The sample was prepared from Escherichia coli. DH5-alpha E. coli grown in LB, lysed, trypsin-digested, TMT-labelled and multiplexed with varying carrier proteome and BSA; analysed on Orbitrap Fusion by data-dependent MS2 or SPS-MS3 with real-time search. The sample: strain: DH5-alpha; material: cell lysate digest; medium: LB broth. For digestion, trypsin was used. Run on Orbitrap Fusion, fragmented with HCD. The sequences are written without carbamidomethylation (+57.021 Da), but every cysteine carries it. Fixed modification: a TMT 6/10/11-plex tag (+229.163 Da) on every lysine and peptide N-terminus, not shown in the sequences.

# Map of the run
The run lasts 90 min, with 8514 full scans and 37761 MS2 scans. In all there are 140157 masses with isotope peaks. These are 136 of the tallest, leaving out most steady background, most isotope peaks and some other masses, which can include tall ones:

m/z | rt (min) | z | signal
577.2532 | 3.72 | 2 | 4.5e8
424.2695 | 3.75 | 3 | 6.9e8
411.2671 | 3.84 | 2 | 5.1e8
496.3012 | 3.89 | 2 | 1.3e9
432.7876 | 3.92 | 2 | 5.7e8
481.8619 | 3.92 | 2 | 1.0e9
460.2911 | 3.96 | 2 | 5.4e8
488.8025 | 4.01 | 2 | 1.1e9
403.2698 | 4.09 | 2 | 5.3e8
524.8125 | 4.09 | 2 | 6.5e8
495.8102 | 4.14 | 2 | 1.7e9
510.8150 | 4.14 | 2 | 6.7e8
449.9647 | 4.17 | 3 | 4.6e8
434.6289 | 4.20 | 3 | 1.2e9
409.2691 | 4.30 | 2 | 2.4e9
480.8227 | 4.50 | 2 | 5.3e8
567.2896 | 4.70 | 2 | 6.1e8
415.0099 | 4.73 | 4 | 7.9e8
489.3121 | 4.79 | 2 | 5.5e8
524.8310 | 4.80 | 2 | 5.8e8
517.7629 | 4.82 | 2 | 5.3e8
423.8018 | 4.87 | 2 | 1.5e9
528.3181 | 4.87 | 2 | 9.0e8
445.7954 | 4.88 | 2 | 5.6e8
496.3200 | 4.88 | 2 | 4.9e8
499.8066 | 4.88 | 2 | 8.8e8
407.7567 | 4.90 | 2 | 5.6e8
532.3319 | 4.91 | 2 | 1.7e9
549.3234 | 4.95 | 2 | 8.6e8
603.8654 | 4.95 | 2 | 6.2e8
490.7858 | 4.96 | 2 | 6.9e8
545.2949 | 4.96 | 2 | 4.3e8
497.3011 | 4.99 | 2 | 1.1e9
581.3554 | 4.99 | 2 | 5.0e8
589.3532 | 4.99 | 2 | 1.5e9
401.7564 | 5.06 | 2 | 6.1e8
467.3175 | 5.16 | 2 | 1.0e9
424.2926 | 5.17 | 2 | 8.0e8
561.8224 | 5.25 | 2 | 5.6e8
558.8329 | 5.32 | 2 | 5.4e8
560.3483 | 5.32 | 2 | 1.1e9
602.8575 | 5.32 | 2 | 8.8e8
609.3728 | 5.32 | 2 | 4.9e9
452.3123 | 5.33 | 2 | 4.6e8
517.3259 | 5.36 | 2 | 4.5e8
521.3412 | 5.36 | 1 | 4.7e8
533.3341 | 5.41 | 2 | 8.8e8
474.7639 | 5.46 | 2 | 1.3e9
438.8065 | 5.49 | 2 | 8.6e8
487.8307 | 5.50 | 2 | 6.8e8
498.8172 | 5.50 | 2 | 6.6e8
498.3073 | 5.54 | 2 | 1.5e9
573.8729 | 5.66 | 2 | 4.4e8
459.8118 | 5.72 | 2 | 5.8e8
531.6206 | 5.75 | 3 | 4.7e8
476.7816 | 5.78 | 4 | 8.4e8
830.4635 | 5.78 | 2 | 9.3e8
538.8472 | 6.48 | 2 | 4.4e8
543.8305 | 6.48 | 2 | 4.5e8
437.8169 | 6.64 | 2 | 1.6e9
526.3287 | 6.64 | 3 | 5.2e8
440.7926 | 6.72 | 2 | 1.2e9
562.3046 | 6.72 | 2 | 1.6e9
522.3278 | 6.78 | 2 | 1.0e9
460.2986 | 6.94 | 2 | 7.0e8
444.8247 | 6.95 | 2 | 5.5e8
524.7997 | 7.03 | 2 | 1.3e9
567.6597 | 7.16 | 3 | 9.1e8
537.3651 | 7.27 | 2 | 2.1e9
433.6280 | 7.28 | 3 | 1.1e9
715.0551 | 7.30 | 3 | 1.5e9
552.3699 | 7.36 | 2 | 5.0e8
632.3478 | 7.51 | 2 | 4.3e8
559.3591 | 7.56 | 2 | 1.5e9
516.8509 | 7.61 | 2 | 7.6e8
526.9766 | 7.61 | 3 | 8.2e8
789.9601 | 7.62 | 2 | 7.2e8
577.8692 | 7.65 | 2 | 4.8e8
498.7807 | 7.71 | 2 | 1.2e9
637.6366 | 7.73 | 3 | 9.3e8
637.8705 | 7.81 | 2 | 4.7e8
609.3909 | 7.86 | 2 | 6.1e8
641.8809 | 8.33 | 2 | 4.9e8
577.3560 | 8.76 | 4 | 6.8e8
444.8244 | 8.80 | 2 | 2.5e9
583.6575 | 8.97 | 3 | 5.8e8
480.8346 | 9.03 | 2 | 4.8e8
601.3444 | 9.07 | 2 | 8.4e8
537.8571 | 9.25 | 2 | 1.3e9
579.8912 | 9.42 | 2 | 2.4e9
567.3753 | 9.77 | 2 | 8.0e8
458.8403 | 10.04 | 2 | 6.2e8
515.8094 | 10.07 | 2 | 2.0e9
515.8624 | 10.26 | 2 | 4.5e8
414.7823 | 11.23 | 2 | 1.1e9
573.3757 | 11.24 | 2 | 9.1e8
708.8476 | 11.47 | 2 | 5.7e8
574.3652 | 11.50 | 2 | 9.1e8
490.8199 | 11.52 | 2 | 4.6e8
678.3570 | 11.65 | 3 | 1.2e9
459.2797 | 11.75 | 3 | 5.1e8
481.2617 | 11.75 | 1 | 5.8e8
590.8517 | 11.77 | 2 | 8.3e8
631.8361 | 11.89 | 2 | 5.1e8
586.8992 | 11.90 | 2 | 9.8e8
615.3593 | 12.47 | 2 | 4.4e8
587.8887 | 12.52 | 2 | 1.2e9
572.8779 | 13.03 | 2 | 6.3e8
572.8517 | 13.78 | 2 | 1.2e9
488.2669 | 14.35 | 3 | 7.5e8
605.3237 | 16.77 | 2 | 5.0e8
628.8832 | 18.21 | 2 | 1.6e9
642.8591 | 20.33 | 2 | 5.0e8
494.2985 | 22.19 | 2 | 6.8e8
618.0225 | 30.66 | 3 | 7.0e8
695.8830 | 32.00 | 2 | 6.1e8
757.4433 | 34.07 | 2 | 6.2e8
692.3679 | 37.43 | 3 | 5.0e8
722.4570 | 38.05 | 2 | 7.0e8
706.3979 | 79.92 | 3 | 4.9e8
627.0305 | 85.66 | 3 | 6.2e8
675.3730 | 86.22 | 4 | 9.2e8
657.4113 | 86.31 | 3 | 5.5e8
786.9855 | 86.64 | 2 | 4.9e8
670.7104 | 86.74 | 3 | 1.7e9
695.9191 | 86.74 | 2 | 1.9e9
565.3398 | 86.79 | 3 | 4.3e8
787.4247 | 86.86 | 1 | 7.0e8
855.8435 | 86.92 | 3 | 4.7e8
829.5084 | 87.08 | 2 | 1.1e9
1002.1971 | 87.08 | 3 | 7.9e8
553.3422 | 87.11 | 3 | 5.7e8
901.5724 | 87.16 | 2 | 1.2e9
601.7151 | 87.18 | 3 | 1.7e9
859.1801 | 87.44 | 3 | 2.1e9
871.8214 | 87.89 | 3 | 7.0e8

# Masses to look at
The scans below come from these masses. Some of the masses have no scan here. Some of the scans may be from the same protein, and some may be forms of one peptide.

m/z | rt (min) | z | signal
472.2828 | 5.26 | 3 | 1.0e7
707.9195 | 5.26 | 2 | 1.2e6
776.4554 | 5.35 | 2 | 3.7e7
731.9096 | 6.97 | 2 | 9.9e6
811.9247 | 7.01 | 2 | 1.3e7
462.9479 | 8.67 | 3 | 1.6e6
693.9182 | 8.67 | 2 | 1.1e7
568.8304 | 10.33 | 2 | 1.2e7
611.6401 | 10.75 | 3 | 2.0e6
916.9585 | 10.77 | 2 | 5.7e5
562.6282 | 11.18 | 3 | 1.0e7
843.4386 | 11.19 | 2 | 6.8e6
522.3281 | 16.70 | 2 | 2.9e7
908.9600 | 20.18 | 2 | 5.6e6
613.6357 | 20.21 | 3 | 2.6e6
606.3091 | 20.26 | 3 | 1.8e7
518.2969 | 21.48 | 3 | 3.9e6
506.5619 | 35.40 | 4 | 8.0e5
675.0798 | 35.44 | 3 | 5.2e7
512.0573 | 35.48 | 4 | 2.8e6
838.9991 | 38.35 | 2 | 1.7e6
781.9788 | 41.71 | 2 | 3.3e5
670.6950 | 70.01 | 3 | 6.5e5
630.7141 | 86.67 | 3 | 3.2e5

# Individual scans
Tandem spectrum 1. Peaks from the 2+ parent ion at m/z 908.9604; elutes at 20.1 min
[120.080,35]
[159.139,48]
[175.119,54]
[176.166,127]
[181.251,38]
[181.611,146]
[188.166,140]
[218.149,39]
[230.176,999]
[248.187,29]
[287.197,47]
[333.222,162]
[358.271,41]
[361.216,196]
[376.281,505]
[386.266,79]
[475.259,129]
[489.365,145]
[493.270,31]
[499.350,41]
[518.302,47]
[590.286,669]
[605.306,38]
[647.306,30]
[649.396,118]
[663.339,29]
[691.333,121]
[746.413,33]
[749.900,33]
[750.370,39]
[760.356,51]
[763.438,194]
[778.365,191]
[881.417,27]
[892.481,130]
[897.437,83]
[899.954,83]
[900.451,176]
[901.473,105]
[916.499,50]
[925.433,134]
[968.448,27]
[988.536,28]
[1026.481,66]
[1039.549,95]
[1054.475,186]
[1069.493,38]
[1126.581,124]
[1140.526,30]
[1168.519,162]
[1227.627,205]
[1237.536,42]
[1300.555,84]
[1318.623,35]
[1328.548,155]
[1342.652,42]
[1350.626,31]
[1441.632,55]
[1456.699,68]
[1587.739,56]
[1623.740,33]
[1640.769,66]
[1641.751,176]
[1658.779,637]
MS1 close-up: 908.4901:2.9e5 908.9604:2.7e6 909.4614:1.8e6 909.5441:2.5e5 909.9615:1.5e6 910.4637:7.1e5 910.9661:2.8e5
Fragment assignments:
  376.281 y1
  489.365 y2
  649.396 y3
  763.438 y4
  892.481 y5
  1039.549 y6
  1126.581 y7
  1227.627 y8
  1342.652 y9
  1456.699 y10
  361.216 b1
  475.259 b2
  590.286 b3
  691.333 b4
  778.365 b5
  925.433 b6
  1054.475 b7
  1168.519 b8
  1328.548 b9
  1441.632 b10
  746.413 y4-17
  605.306 y8-18^2
  760.356 b5-18
  333.222 a1
  663.339 a4
  750.370 a5
  897.437 a6
  1026.481 a7
  1140.526 a8
  1300.555 a9
  899.954 p-18^2
  900.451 p-17^2
  120.080 immonium F
Candidate: MNDTSFENCIK
Match confidence: firm
Source protein: Anaerobic glycerol-3-phosphate dehydrogenase subunit C (glpC, P0A997)

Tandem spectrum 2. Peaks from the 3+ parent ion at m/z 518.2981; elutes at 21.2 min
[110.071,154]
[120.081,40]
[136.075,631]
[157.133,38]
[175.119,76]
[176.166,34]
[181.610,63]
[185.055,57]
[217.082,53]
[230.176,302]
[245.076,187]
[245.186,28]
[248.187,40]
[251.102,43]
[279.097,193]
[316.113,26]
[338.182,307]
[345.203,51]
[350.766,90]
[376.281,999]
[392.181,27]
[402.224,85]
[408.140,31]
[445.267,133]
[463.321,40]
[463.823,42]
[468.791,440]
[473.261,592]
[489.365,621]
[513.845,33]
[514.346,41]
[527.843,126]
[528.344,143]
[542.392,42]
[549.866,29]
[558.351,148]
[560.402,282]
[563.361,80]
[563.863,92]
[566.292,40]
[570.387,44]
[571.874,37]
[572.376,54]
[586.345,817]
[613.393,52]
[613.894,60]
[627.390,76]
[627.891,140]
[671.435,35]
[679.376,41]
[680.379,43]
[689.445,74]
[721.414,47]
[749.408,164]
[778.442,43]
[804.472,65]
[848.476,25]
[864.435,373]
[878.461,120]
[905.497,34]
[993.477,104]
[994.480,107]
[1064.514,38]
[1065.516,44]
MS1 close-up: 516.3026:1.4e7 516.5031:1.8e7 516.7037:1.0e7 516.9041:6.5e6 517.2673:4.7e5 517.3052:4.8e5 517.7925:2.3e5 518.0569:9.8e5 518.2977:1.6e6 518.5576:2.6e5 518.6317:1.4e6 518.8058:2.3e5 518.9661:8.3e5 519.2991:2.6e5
Fragment assignments:
  376.281 y1
  489.365 y2
  245.186 y2^2
  560.402 y3
  689.445 y4
  804.472 y5
  345.203 b1
  402.224 b2
  473.261 b3
  586.345 b4
  749.408 b5
  864.435 b6
  993.477 b7
  1064.514 b8
  542.392 y3-18
  671.435 y4-18
  445.267 a3
  558.351 a4
  721.414 a5
  136.075 immonium Y
  994.480 b7 M+1
  1065.516 b8 M+1
Candidate: DGALYDEALK
Match confidence: firm
Source protein: Anaerobic glycerol-3-phosphate dehydrogenase subunit C (glpC, P0A997)

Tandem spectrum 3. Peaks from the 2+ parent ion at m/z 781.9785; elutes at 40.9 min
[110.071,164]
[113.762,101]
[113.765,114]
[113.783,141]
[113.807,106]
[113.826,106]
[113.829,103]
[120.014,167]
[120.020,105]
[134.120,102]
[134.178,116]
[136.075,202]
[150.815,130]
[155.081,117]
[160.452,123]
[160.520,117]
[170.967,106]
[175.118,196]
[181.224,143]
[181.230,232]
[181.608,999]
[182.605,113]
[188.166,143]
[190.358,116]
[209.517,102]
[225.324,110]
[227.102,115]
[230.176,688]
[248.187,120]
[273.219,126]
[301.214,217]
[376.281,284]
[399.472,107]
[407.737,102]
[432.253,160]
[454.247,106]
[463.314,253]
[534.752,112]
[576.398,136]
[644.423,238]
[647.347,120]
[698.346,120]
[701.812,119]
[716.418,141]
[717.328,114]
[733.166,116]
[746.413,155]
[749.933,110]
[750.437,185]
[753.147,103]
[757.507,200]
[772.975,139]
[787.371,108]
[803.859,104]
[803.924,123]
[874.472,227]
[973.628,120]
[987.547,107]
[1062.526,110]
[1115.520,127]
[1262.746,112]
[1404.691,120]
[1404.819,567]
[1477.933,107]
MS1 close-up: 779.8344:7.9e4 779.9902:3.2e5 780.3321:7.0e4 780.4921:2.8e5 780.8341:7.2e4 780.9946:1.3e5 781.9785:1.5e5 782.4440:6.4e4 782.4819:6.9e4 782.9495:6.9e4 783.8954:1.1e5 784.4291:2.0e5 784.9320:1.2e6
Fragment assignments:
  376.281 y1
  463.314 y2
  576.398 y3
  973.628 y7
  1262.746 y10
  301.214 b1
  432.253 b2
  647.347 b5
  746.413 b6
  874.472 b7
  987.547 b8
  273.219 a1
  772.975 p-18^2
Candidate: AMGTGVQLLSK
Match confidence: firm
Source protein: Anaerobic glycerol-3-phosphate dehydrogenase subunit C (glpC, P0A997)

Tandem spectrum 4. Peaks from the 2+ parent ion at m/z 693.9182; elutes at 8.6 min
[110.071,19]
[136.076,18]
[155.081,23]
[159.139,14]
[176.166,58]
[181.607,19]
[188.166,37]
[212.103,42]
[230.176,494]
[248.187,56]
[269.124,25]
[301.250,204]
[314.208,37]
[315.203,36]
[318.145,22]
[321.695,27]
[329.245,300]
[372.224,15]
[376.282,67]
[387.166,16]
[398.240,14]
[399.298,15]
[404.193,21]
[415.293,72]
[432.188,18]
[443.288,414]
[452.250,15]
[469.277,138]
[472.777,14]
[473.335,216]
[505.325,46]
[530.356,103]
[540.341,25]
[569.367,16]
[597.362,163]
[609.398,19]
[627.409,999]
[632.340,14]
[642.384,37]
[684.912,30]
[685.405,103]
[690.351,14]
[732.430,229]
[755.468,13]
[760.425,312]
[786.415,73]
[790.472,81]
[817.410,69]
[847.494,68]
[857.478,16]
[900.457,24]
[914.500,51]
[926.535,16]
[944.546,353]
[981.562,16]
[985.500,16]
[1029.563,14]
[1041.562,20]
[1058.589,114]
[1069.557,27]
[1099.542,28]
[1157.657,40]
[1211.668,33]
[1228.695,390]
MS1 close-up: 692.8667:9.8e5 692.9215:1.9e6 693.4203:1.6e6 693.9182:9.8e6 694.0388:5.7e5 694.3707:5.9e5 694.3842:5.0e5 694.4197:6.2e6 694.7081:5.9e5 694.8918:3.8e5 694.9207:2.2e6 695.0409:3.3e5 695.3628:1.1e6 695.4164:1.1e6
Fragment assignments:
  376.282 y1
  473.335 y2
  530.356 y3
  627.409 y4
  314.208 y4^2
  790.472 y5
  847.494 y6
  944.546 y7
  472.777 y7^2
  1058.589 y8
  329.245 b1
  443.288 b2
  540.341 b3
  597.362 b4
  760.425 b5
  857.478 b6
  914.500 b7
  609.398 y4-18
  1041.562 y8-17
  301.250 a1
  415.293 a2
  569.367 a4
  732.430 a5
  684.912 p-18^2
  685.405 p-17^2
  155.081 PG internal
  212.103 NP internal
  136.076 immonium Y
Candidate: VNPGYPGPK
Match confidence: firm
Source protein: Anaerobic glycerol-3-phosphate dehydrogenase subunit C (glpC, P0A997)

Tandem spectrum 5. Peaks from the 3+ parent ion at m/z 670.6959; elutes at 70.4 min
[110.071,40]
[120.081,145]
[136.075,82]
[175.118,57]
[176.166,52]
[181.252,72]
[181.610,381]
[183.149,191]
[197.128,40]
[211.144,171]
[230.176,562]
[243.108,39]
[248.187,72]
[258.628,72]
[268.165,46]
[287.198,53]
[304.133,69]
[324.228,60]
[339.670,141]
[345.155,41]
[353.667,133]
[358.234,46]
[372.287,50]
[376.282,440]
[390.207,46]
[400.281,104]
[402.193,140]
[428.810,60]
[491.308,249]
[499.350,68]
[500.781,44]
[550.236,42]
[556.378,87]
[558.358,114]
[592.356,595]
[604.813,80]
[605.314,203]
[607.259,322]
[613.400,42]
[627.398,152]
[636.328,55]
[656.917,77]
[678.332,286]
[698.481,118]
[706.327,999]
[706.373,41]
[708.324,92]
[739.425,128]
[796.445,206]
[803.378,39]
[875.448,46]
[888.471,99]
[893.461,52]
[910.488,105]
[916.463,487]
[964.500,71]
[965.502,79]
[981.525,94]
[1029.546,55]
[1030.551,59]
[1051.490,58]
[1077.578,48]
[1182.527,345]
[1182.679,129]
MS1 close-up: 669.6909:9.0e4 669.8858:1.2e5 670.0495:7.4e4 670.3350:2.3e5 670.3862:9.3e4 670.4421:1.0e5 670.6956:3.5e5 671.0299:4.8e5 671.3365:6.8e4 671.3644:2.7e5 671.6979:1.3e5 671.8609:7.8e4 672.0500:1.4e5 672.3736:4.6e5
Fragment assignments:
  376.282 y1
  491.308 y2
  592.356 y3
  739.425 y4
  796.445 y5
  910.488 y6
  981.525 y7
  390.207 b1
  550.236 b2
  607.259 b3
  706.327 b4
  803.378 b5
  916.463 b6
  1029.546 b7
  893.461 y6-17
  964.500 y7-17
  1077.578 y8-17
  678.332 a4
  888.471 a6
  183.149 PL-28 internal
  197.128 VP internal
  211.144 PL internal
  324.228 PLI internal
  120.081 immonium F
  965.502 y7-17 M+1
  1030.551 b7 M+1
Candidate: CCGVPLIANGFTDK
Match confidence: firm
Source protein: Anaerobic glycerol-3-phosphate dehydrogenase subunit C (glpC, P0A997)

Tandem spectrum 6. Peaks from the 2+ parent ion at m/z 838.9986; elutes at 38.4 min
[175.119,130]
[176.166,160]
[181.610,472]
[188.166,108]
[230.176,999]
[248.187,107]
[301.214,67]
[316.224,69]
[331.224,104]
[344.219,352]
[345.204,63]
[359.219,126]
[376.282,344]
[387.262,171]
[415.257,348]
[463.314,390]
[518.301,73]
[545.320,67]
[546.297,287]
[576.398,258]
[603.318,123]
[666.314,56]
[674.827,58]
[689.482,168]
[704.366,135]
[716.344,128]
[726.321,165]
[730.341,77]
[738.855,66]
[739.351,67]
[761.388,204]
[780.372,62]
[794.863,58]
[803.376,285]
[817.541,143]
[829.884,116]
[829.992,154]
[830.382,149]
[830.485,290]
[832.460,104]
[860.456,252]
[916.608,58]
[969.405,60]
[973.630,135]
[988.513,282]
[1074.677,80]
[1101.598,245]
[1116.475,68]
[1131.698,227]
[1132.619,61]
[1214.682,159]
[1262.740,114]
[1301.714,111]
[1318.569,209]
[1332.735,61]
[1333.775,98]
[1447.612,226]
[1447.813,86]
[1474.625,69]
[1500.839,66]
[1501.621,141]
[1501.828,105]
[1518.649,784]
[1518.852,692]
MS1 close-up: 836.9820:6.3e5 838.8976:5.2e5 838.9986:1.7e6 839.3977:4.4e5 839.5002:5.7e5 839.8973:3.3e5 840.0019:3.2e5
Relative to scan 3, the neutral mass is about 114.04 Da heavier. Shared peaks include scan 3's y1, y2, y3, y7 and y10. Shifted by that mass: that scan's b1 to 415.257 (b2 here), b2 to 546.297 (b3 here), b5 to 761.388 (b6 here), b6 to 860.456 (b7 here), b7 to 988.513 (b8 here).
Fragment assignments:
  376.282 y1
  463.314 y2
  576.398 y3
  689.482 y4
  817.541 y5
  916.608 y6
  973.630 y7
  1074.677 y8
  1131.698 y9
  1262.740 y10
  1333.775 y11
  344.219 b1
  415.257 b2
  546.297 b3
  603.318 b4
  704.366 b5
  761.388 b6
  860.456 b7
  988.513 b8
  1101.598 b9
  1214.682 b10
  1301.714 b11
  316.224 a1
  387.262 a2
  518.301 a3
  832.460 a7
  829.992 p-18^2
  830.485 p-17^2
Candidate: NAMGTGVQLLSK
Match confidence: firm
Source protein: Anaerobic glycerol-3-phosphate dehydrogenase subunit C (glpC, P0A997)

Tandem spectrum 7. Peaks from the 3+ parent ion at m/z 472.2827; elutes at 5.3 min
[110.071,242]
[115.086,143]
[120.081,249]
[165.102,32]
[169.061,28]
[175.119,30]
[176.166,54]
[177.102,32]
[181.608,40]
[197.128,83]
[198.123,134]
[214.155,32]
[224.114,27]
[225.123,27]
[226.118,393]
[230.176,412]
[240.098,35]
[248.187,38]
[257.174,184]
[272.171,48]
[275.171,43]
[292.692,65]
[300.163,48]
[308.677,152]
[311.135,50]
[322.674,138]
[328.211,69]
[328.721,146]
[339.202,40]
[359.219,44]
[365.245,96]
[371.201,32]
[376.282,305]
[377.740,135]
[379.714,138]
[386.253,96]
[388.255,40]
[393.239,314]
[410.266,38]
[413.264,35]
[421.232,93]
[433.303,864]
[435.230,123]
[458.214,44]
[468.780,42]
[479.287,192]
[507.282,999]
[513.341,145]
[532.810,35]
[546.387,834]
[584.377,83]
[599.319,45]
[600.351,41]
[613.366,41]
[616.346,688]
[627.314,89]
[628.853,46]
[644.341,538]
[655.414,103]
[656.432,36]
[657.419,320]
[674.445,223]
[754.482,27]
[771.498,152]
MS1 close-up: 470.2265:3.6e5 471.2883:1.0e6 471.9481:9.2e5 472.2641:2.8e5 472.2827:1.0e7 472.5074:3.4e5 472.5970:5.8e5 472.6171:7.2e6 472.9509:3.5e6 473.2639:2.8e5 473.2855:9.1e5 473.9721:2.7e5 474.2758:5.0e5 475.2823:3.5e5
Fragment assignments:
  376.282 y1
  433.303 y2
  546.387 y3
  674.445 y4
  771.498 y5
  386.253 y5^2
  393.239 b1
  507.282 b2
  644.341 b3
  322.674 b3^2
  371.201 b4^2
  435.230 b5^2
  656.432 y4-18
  657.419 y4-17
  754.482 y5-17
  377.740 y5-17^2
  627.314 b3-17
  365.245 a1
  479.287 a2
  616.346 a3
  198.123 PQ-28 internal
  226.118 PQ internal
  110.071 immonium H
Candidate: YNHPQLGK
Match confidence: firm
Source protein: Anaerobic glycerol-3-phosphate dehydrogenase subunit C (glpC, P0A997)

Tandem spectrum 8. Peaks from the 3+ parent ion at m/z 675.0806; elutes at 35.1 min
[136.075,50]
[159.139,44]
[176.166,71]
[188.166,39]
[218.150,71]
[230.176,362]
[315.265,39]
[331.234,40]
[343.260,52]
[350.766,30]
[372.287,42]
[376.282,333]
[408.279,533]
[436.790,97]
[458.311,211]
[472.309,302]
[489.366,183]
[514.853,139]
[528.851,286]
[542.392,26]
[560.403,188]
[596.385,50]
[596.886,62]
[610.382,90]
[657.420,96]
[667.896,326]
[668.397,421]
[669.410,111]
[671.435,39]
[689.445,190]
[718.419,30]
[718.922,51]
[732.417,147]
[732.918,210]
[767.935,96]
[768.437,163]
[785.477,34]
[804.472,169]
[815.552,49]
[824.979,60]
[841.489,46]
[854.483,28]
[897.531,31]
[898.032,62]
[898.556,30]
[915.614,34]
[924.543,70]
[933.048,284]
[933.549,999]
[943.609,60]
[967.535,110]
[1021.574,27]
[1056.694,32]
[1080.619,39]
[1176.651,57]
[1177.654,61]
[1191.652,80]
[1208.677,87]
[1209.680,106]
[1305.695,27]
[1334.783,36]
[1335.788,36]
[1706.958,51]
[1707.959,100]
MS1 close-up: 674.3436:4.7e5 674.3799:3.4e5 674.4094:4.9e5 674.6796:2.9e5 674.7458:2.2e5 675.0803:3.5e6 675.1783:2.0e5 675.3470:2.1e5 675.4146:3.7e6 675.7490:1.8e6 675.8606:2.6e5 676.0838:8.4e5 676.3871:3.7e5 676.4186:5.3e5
Against scan 2, the neutral mass is about 470.35 Da heavier. Shared peaks include that scan's y1, y2, y3, y4 and y5. Shifted by that mass: that scan's b1 to 815.552 (b3 here), b3 to 943.609 (b5 here), b4 to 1056.694 (b6 here), b6 to 1334.783 (b8 here).
Fragment assignments:
  376.282 y1
  489.366 y2
  560.403 y3
  689.445 y4
  804.472 y5
  967.535 y6
  1080.619 y7
  1208.677 y9
  343.260 b1
  350.766 b2^2
  815.552 b3
  408.279 b3^2
  436.790 b4^2
  943.609 b5
  472.309 b5^2
  1056.694 b6
  528.851 b6^2
  610.382 b7^2
  1334.783 b8
  667.896 b8^2
  732.417 b9^2
  767.935 b10^2
  542.392 y3-18
  671.435 y4-18
  1191.652 y9-17
  1305.695 y10-18
  315.265 a1
  915.614 a5
  669.410 p-17^3
  136.075 immonium Y
  668.397 b8^2 M+1
  732.918 b9^2 M+1
  768.437 b10^2 M+1
  1209.680 y9 M+1
  1335.788 b8 M+1
Candidate: LKDGALYDEALK
Match confidence: firm
Source protein: Anaerobic glycerol-3-phosphate dehydrogenase subunit C (glpC, P0A997)

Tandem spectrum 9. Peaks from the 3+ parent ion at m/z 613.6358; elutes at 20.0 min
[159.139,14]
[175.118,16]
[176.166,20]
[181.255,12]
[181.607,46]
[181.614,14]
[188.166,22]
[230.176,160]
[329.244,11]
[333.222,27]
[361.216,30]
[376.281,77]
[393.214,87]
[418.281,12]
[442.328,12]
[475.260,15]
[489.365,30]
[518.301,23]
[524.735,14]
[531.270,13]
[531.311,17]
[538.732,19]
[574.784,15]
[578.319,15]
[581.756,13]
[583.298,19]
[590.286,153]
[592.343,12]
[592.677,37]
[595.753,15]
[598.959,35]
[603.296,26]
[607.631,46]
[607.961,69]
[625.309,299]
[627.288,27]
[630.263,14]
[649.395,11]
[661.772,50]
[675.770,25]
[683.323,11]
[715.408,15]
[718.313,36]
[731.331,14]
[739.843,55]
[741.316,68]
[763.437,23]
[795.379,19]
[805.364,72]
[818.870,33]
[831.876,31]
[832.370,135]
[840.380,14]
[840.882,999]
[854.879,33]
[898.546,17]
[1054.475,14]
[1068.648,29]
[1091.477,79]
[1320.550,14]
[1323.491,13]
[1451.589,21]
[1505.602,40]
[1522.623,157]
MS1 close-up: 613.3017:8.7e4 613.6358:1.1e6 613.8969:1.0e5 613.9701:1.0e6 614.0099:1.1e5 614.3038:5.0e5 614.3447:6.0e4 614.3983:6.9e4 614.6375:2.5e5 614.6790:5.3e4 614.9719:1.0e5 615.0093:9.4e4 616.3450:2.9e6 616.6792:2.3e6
Against scan 1, this peptide measures about 21.98 Da heavier. Recurring here: that scan's b1, b2, b3, y1, y2, y3 and y4.
Fragment assignments:
  376.281 y1
  489.365 y2
  649.395 y3
  763.437 y4
  531.270 y6^2
  574.784 y7^2
  625.309 y8^2
  739.843 y10^2
  361.216 b1
  475.260 b2
  590.286 b3
  731.331 y10-17^2
  333.222 a1
  607.631 p-18^3
  607.961 p-17^3
Candidate: MNDTSFENCIK, carrying a sodium ion in place of a proton (+21.982 Da) at an undetermined site
Match confidence: good
Source protein: Anaerobic glycerol-3-phosphate dehydrogenase subunit C (glpC, P0A997)

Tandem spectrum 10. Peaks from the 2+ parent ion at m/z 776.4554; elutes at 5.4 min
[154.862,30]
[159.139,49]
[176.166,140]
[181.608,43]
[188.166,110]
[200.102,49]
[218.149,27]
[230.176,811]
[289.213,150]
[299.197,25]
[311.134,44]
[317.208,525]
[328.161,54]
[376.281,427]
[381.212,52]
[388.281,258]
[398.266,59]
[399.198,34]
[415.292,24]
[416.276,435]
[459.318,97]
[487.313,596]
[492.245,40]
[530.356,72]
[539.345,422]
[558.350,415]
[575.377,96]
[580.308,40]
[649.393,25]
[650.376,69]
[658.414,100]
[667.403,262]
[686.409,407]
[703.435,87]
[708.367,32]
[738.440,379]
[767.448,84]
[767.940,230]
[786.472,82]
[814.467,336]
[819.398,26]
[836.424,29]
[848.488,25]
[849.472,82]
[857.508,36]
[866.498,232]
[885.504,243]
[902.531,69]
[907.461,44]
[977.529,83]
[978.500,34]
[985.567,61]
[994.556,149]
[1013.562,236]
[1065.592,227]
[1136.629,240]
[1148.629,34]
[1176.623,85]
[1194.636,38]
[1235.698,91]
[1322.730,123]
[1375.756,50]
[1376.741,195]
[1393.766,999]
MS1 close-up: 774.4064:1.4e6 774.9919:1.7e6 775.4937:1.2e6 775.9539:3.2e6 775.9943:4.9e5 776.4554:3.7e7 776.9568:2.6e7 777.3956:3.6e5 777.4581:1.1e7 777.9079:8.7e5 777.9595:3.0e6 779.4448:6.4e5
Fragment assignments:
  376.281 y1
  539.345 y2
  667.403 y3
  738.440 y4
  866.498 y5
  994.556 y6
  1065.592 y7
  1136.629 y8
  1235.698 y9
  317.208 b1
  416.276 b2
  487.313 b3
  558.350 b4
  686.409 b5
  814.467 b6
  885.504 b7
  1013.562 b8
  1176.623 b9
  649.393 y3-18
  650.376 y3-17
  849.472 y5-17
  977.529 y6-17
  398.266 b2-18
  289.213 a1
  388.281 a2
  459.318 a3
  530.356 a4
  658.414 a5
  786.472 a6
  857.508 a7
  985.567 a8
  1148.629 a9
  767.448 p-18^2
  767.940 p-17^2
  200.102 AQ internal
  328.161 AQQ internal
  399.198 AAQQ internal
Candidate: SVAAQQAQYK
Match confidence: firm
Source protein: Anaerobic glycerol-3-phosphate dehydrogenase subunit C (glpC, P0A997)

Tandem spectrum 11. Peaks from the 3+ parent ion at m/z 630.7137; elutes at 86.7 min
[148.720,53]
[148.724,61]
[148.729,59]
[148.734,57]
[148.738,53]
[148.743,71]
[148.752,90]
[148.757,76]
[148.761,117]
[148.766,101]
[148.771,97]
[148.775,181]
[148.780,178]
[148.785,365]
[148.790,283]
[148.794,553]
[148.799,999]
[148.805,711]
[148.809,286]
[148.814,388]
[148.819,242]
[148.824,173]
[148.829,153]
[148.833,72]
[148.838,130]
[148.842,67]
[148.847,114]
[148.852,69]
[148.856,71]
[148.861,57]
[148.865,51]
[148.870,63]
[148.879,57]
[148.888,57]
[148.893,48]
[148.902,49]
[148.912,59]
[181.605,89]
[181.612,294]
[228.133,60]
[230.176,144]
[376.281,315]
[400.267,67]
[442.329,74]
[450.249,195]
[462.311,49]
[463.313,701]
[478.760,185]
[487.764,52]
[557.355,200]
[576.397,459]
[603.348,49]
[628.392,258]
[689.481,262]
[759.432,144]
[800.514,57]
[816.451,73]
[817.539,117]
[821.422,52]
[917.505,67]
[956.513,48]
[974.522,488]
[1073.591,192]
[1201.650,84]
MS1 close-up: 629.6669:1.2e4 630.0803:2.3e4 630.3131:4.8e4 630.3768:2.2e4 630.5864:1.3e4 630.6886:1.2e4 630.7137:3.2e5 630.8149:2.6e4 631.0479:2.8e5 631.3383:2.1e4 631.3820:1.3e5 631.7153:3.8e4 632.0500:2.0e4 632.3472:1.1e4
Compared with scan 6, the neutral mass is about 213.14 Da heavier. The peaks in common include that scan's y1, y2, y3, y4 and y5. Shifted by that mass: that scan's b1 to 557.355 (b3 here), b2 to 628.392 (b4 here), b3 to 759.432 (b5 here), b4 to 816.451 (b6 here), b5 to 917.505 (b7 here).
Fragment assignments:
  376.281 y1
  463.313 y2
  576.397 y3
  689.481 y4
  817.539 y5
  442.329 b2
  557.355 b3
  628.392 b4
  759.432 b5
  816.451 b6
  917.505 b7
  974.522 b8
  1073.591 b9
  1201.650 b10
  800.514 y5-17
  400.267 y5-18^2
  956.513 b8-18
Candidate: VLN(deam)AMGTGVQLLSK
Match confidence: firm
Source protein: Anaerobic glycerol-3-phosphate dehydrogenase subunit C (glpC, P0A997)

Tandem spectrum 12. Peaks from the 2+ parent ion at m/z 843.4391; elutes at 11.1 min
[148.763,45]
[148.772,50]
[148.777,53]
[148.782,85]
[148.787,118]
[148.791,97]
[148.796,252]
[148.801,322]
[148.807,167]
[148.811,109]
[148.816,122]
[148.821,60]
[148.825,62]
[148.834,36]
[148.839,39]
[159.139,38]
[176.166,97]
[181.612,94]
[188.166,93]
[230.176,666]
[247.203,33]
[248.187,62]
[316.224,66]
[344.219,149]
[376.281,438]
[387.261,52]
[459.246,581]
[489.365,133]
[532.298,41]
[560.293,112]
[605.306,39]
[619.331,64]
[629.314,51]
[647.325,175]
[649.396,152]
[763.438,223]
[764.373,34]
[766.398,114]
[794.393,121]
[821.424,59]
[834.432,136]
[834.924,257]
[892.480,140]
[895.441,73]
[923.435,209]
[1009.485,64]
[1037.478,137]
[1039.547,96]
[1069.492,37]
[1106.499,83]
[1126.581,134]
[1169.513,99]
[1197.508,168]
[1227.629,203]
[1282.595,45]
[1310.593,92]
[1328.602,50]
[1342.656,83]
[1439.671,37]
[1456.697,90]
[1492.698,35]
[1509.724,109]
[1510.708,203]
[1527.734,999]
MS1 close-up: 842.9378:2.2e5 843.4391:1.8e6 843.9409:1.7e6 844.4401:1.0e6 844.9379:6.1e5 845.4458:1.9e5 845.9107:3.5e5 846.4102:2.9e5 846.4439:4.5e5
Compared with scan 1, this peptide measures about 131.04 Da lighter. Shared peaks include that scan's y2, y3, y4, y5, y6, y7, y8 and y9. Moved by the same mass: that scan's b2 to 344.219 (b1 here), b3 to 459.246 (b2 here), b4 to 560.293 (b3 here), b5 to 647.325 (b4 here), b6 to 794.393 (b5 here).
Fragment assignments:
  376.281 y1
  489.365 y2
  649.396 y3
  763.438 y4
  892.480 y5
  1039.547 y6
  1126.581 y7
  1227.629 y8
  1342.656 y9
  344.219 b1
  459.246 b2
  560.293 b3
  647.325 b4
  794.393 b5
  923.435 b6
  1037.478 b7
  1197.508 b8
  1310.593 b9
  605.306 y8-18^2
  629.314 b4-18
  316.224 a1
  532.298 a3
  619.331 a4
  766.398 a5
  895.441 a6
  1009.485 a7
  1169.513 a8
  1282.595 a9
  834.432 p-18^2
  834.924 p-17^2
Candidate: NDTSFENCIK
Match confidence: firm
Source protein: Anaerobic glycerol-3-phosphate dehydrogenase subunit C (glpC, P0A997)

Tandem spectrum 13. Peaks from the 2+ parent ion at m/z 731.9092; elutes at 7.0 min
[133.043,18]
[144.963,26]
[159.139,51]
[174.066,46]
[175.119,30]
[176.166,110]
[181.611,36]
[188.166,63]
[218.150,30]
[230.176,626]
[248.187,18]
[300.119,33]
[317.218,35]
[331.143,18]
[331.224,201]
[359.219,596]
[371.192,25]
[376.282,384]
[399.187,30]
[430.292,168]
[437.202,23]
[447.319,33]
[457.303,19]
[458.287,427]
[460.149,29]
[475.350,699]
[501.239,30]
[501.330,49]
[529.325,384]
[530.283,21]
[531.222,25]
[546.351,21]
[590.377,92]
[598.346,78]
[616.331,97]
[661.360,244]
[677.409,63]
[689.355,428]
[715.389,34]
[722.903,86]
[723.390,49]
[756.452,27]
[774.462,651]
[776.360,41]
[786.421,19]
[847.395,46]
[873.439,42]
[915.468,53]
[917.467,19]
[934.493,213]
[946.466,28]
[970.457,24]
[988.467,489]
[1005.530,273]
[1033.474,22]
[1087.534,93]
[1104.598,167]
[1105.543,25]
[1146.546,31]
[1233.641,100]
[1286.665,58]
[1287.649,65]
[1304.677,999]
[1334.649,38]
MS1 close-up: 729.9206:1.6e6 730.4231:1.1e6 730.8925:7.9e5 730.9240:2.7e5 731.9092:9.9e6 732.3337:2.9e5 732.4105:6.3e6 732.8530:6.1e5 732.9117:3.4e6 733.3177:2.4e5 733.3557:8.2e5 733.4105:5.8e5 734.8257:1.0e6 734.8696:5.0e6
Fragment assignments:
  376.282 y1
  475.350 y2
  590.377 y3
  677.409 y4
  774.462 y5
  934.493 y6
  1005.530 y7
  1104.598 y8
  359.219 b1
  458.287 b2
  529.325 b3
  689.355 b4
  786.421 b5
  873.439 b6
  988.467 b7
  1087.534 b8
  756.452 y5-18
  917.467 y6-17
  970.457 b7-18
  331.224 a1
  430.292 a2
  501.330 a3
  661.360 a4
  722.903 p-18^2
  723.390 p-17^2
  133.043 immonium C(cam)
Candidate: EVACPSDVK
Match confidence: firm
Source protein: Anaerobic glycerol-3-phosphate dehydrogenase subunit C (glpC, P0A997)

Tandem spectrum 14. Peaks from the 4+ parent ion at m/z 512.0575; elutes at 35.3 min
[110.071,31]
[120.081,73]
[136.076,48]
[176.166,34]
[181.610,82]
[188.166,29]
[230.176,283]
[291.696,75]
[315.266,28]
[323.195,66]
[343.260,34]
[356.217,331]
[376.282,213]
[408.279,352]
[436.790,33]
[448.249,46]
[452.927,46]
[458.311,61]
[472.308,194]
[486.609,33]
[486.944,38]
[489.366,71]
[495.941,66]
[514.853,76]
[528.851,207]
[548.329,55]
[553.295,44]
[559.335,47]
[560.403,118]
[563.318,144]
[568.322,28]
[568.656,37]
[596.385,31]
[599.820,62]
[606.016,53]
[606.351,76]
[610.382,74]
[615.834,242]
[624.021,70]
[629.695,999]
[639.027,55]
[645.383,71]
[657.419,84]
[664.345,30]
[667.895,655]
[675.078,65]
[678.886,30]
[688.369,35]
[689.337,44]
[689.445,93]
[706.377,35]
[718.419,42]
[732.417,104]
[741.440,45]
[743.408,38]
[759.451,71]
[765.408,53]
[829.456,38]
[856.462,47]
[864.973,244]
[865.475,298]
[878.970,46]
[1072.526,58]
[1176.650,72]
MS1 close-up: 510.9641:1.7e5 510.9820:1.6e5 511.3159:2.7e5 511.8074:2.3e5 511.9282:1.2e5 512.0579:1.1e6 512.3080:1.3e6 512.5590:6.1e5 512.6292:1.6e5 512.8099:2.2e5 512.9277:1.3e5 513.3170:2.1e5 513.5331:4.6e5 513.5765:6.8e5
Compared with scan 8, the neutral mass is about 21.98 Da heavier. Recurring here: that scan's b4^2, b5^2, b6^2, b7^2, b8^2, y1, y2 and y3. Moved by the same mass, divided by the ion's charge: scan 8's b9^2 to 743.408.
Fragment assignments:
  376.282 y1
  489.366 y2
  560.403 y3
  356.217 y4^2
  615.834 y9^2
  568.322 y11^3
  343.260 b1
  408.279 b3^2
  436.790 b4^2
  472.308 b5^2
  528.851 b6^2
  610.382 b7^2
  667.895 b8^2
  743.408 b9^2
  664.345 y10-18^2
  315.266 a1
  136.076 immonium Y
  568.656 y11^3 M+1
Candidate: LKDGALYDEALK with a sodium ion in place of a proton (+21.982 Da); the site is not settled
Match confidence: good
Source protein: Anaerobic glycerol-3-phosphate dehydrogenase subunit C (glpC, P0A997)

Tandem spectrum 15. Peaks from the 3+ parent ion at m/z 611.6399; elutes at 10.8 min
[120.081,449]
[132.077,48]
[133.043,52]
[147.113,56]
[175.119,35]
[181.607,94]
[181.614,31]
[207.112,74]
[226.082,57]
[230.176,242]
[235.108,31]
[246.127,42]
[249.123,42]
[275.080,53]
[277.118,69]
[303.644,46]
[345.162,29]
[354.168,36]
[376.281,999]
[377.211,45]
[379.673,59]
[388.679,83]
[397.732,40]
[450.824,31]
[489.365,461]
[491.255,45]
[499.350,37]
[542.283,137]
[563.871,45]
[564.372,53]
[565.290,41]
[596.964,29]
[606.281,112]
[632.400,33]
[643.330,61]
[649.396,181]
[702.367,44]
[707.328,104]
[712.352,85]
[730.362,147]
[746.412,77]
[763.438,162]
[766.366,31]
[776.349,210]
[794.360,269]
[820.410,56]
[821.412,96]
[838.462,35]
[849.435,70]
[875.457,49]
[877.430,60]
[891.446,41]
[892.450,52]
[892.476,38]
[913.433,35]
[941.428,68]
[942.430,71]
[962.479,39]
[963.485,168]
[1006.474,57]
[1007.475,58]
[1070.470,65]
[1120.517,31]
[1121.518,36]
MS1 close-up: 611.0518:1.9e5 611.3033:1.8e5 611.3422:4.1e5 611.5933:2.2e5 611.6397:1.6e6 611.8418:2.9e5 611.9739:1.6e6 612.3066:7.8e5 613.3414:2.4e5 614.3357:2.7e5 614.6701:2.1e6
Relative to scan 1, this peptide measures about 15.99 Da heavier. The peaks in common include scan 1's y1, y2, y3, y4 and y5. Moved by the same mass: that scan's b1 to 377.211, b2 to 491.255, b3 to 606.281, b4 to 707.328, b5 to 794.360.
Fragment assignments:
  376.281 y1
  489.365 y2
  649.396 y3
  763.438 y4
  892.476 y5
  377.211 b1
  491.255 b2
  606.281 b3
  707.328 b4
  794.360 b5
  941.428 b6
  1070.470 b7
  746.412 y4-17
  875.457 y5-17
  542.283 b3-64
  643.330 b4-64
  730.362 b5-64
  776.349 b5-18
  877.430 b6-64
  1006.474 b7-64
  1120.517 b8-64
  766.366 a5
  913.433 a6
  207.112 SF-28 internal
  235.108 SF internal
  249.123 FE-28 internal
  275.080 NC internal
  277.118 FE internal
  120.081 immonium F
  133.043 immonium C(cam)
  942.430 b6 M+1
  1007.475 b7-64 M+1
  1121.518 b8-64 M+1
Candidate: M(ox)NDTSFENCIK
Match confidence: firm
Source protein: Anaerobic glycerol-3-phosphate dehydrogenase subunit C (glpC, P0A997)

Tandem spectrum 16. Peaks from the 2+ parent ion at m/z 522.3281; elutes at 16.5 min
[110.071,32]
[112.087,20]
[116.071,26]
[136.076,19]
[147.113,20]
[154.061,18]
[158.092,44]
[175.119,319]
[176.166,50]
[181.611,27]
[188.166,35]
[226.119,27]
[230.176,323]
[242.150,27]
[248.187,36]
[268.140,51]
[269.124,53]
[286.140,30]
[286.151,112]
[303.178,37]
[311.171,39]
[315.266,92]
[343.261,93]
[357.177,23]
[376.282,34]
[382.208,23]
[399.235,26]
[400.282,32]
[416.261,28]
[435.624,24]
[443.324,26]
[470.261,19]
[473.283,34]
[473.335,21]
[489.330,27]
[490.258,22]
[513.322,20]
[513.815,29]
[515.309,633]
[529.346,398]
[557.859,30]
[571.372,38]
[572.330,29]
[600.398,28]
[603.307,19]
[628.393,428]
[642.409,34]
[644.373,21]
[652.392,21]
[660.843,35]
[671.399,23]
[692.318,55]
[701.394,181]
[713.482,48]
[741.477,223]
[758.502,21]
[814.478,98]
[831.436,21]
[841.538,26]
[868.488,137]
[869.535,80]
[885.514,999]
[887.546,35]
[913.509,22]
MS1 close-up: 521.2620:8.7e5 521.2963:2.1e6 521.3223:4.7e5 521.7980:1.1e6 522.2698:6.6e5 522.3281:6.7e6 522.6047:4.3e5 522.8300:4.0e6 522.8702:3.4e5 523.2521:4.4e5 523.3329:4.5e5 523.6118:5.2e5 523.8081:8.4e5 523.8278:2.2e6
Fragment assignments:
  175.119 y1
  303.178 y2
  416.261 y3
  529.346 y4
  644.373 y5
  701.394 y6
  343.261 b1
  400.282 b2
  515.309 b3
  628.393 b4
  741.477 b5
  869.535 b6
  158.092 y1-17
  286.151 y2-17
  399.235 y3-17
  600.398 a4
  713.482 a5
  841.538 a6
  513.322 p-18^2
  513.815 p-17^2
  242.150 IQ internal
  286.140 GDI internal
  470.261 DIIQ internal
  112.087 immonium R-17
Candidate: IGDIIQR
Match confidence: good
Source protein: Anaerobic glycerol-3-phosphate dehydrogenase subunit C (glpC, P0A997)

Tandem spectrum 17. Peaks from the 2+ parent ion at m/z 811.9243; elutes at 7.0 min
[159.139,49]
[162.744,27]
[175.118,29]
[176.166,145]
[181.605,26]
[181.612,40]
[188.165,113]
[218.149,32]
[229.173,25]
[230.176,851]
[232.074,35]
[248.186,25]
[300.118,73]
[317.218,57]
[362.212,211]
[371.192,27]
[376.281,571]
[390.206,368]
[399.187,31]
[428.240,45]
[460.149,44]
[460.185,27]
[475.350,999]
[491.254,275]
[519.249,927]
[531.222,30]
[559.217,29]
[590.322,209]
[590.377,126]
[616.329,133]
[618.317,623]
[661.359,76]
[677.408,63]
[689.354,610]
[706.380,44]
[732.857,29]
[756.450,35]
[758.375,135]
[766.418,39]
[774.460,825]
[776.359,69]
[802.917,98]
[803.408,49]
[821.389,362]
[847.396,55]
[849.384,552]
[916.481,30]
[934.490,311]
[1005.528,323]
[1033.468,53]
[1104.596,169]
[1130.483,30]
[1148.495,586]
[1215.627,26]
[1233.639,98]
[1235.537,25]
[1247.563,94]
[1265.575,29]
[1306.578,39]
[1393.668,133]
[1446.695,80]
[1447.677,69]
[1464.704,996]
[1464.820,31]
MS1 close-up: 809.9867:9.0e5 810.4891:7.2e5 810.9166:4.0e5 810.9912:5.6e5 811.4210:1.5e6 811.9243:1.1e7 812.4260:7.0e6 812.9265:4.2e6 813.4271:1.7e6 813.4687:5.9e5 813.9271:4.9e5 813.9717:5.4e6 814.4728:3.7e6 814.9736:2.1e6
Compared with scan 13, the neutral mass is about 160.03 Da heavier. Shared peaks include scan 13's y1, y2, y3, y4, y5, y6, y7 and y8. Shifted by that mass: scan 13's b1 to 519.249 (b2 here), b2 to 618.317 (b3 here), b3 to 689.354 (b4 here), b4 to 849.384 (b5 here), b6 to 1033.468 (b7 here).
Fragment assignments:
  376.281 y1
  475.350 y2
  590.377 y3
  677.408 y4
  774.460 y5
  934.490 y6
  1005.528 y7
  1104.596 y8
  1233.639 y9
  390.206 b1
  519.249 b2
  618.317 b3
  689.354 b4
  849.384 b5
  1033.468 b7
  1148.495 b8
  1247.563 b9
  756.450 y5-18
  916.481 y6-18
  1215.627 y9-18
  1130.483 b8-18
  362.212 a1
  491.254 a2
  590.322 a3
  661.359 a4
  821.389 a5
  802.917 p-18^2
  803.408 p-17^2
  232.074 AC internal
  300.118 PSD internal
  399.187 PSDV internal
  460.149 CPSD internal
  460.185 EVAC internal
Candidate: CEVACPSDVK
Match confidence: firm
Source protein: Anaerobic glycerol-3-phosphate dehydrogenase subunit C (glpC, P0A997)

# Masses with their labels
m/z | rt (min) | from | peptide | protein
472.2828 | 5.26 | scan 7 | YNHPQLGK | glpC
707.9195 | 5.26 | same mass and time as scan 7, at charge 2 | YNHPQLGK | glpC
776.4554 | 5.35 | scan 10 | SVAAQQAQYK | glpC
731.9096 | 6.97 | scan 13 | EVACPSDVK | glpC
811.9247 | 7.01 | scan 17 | CEVACPSDVK | glpC
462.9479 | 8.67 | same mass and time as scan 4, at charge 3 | VNPGYPGPK | glpC
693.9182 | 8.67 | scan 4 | VNPGYPGPK | glpC
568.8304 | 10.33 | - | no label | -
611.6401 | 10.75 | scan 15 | M(ox)NDTSFENCIK | glpC
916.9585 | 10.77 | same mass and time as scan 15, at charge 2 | M(ox)NDTSFENCIK | glpC
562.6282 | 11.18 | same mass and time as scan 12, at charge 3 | NDTSFENCIK | glpC
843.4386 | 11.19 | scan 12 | NDTSFENCIK | glpC
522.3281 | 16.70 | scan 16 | IGDIIQR | glpC
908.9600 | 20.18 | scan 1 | MNDTSFENCIK | glpC
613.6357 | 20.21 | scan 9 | MNDTSFENCIK, carrying a sodium ion in place of a proton (+21.982 Da) at an undetermined site | glpC
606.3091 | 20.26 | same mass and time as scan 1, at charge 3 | MNDTSFENCIK | glpC
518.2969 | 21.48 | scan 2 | DGALYDEALK | glpC
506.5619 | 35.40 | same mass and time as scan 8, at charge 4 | LKDGALYDEALK | glpC
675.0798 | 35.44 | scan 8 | LKDGALYDEALK | glpC
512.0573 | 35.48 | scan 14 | LKDGALYDEALK + a sodium ion in place of a proton (+21.982 Da) (site open) | glpC
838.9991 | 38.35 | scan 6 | NAMGTGVQLLSK | glpC
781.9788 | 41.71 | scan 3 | AMGTGVQLLSK | glpC
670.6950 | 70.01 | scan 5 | CCGVPLIANGFTDK | glpC
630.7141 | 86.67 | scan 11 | VLN(deam)AMGTGVQLLSK | glpC

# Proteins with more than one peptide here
- Scans 1, 2, 3, 4, 5, 6, 7, 8, 9, 10, 11, 12, 13, 14, 15, 16 and 17: 14 peptides of Anaerobic glycerol-3-phosphate dehydrogenase subunit C (glpC, P0A997). These scans cover residues 1-11, 24-32, 43-54, 62-78, 151-160, 173-180, 185-198 and 201-214 of its 396 residues.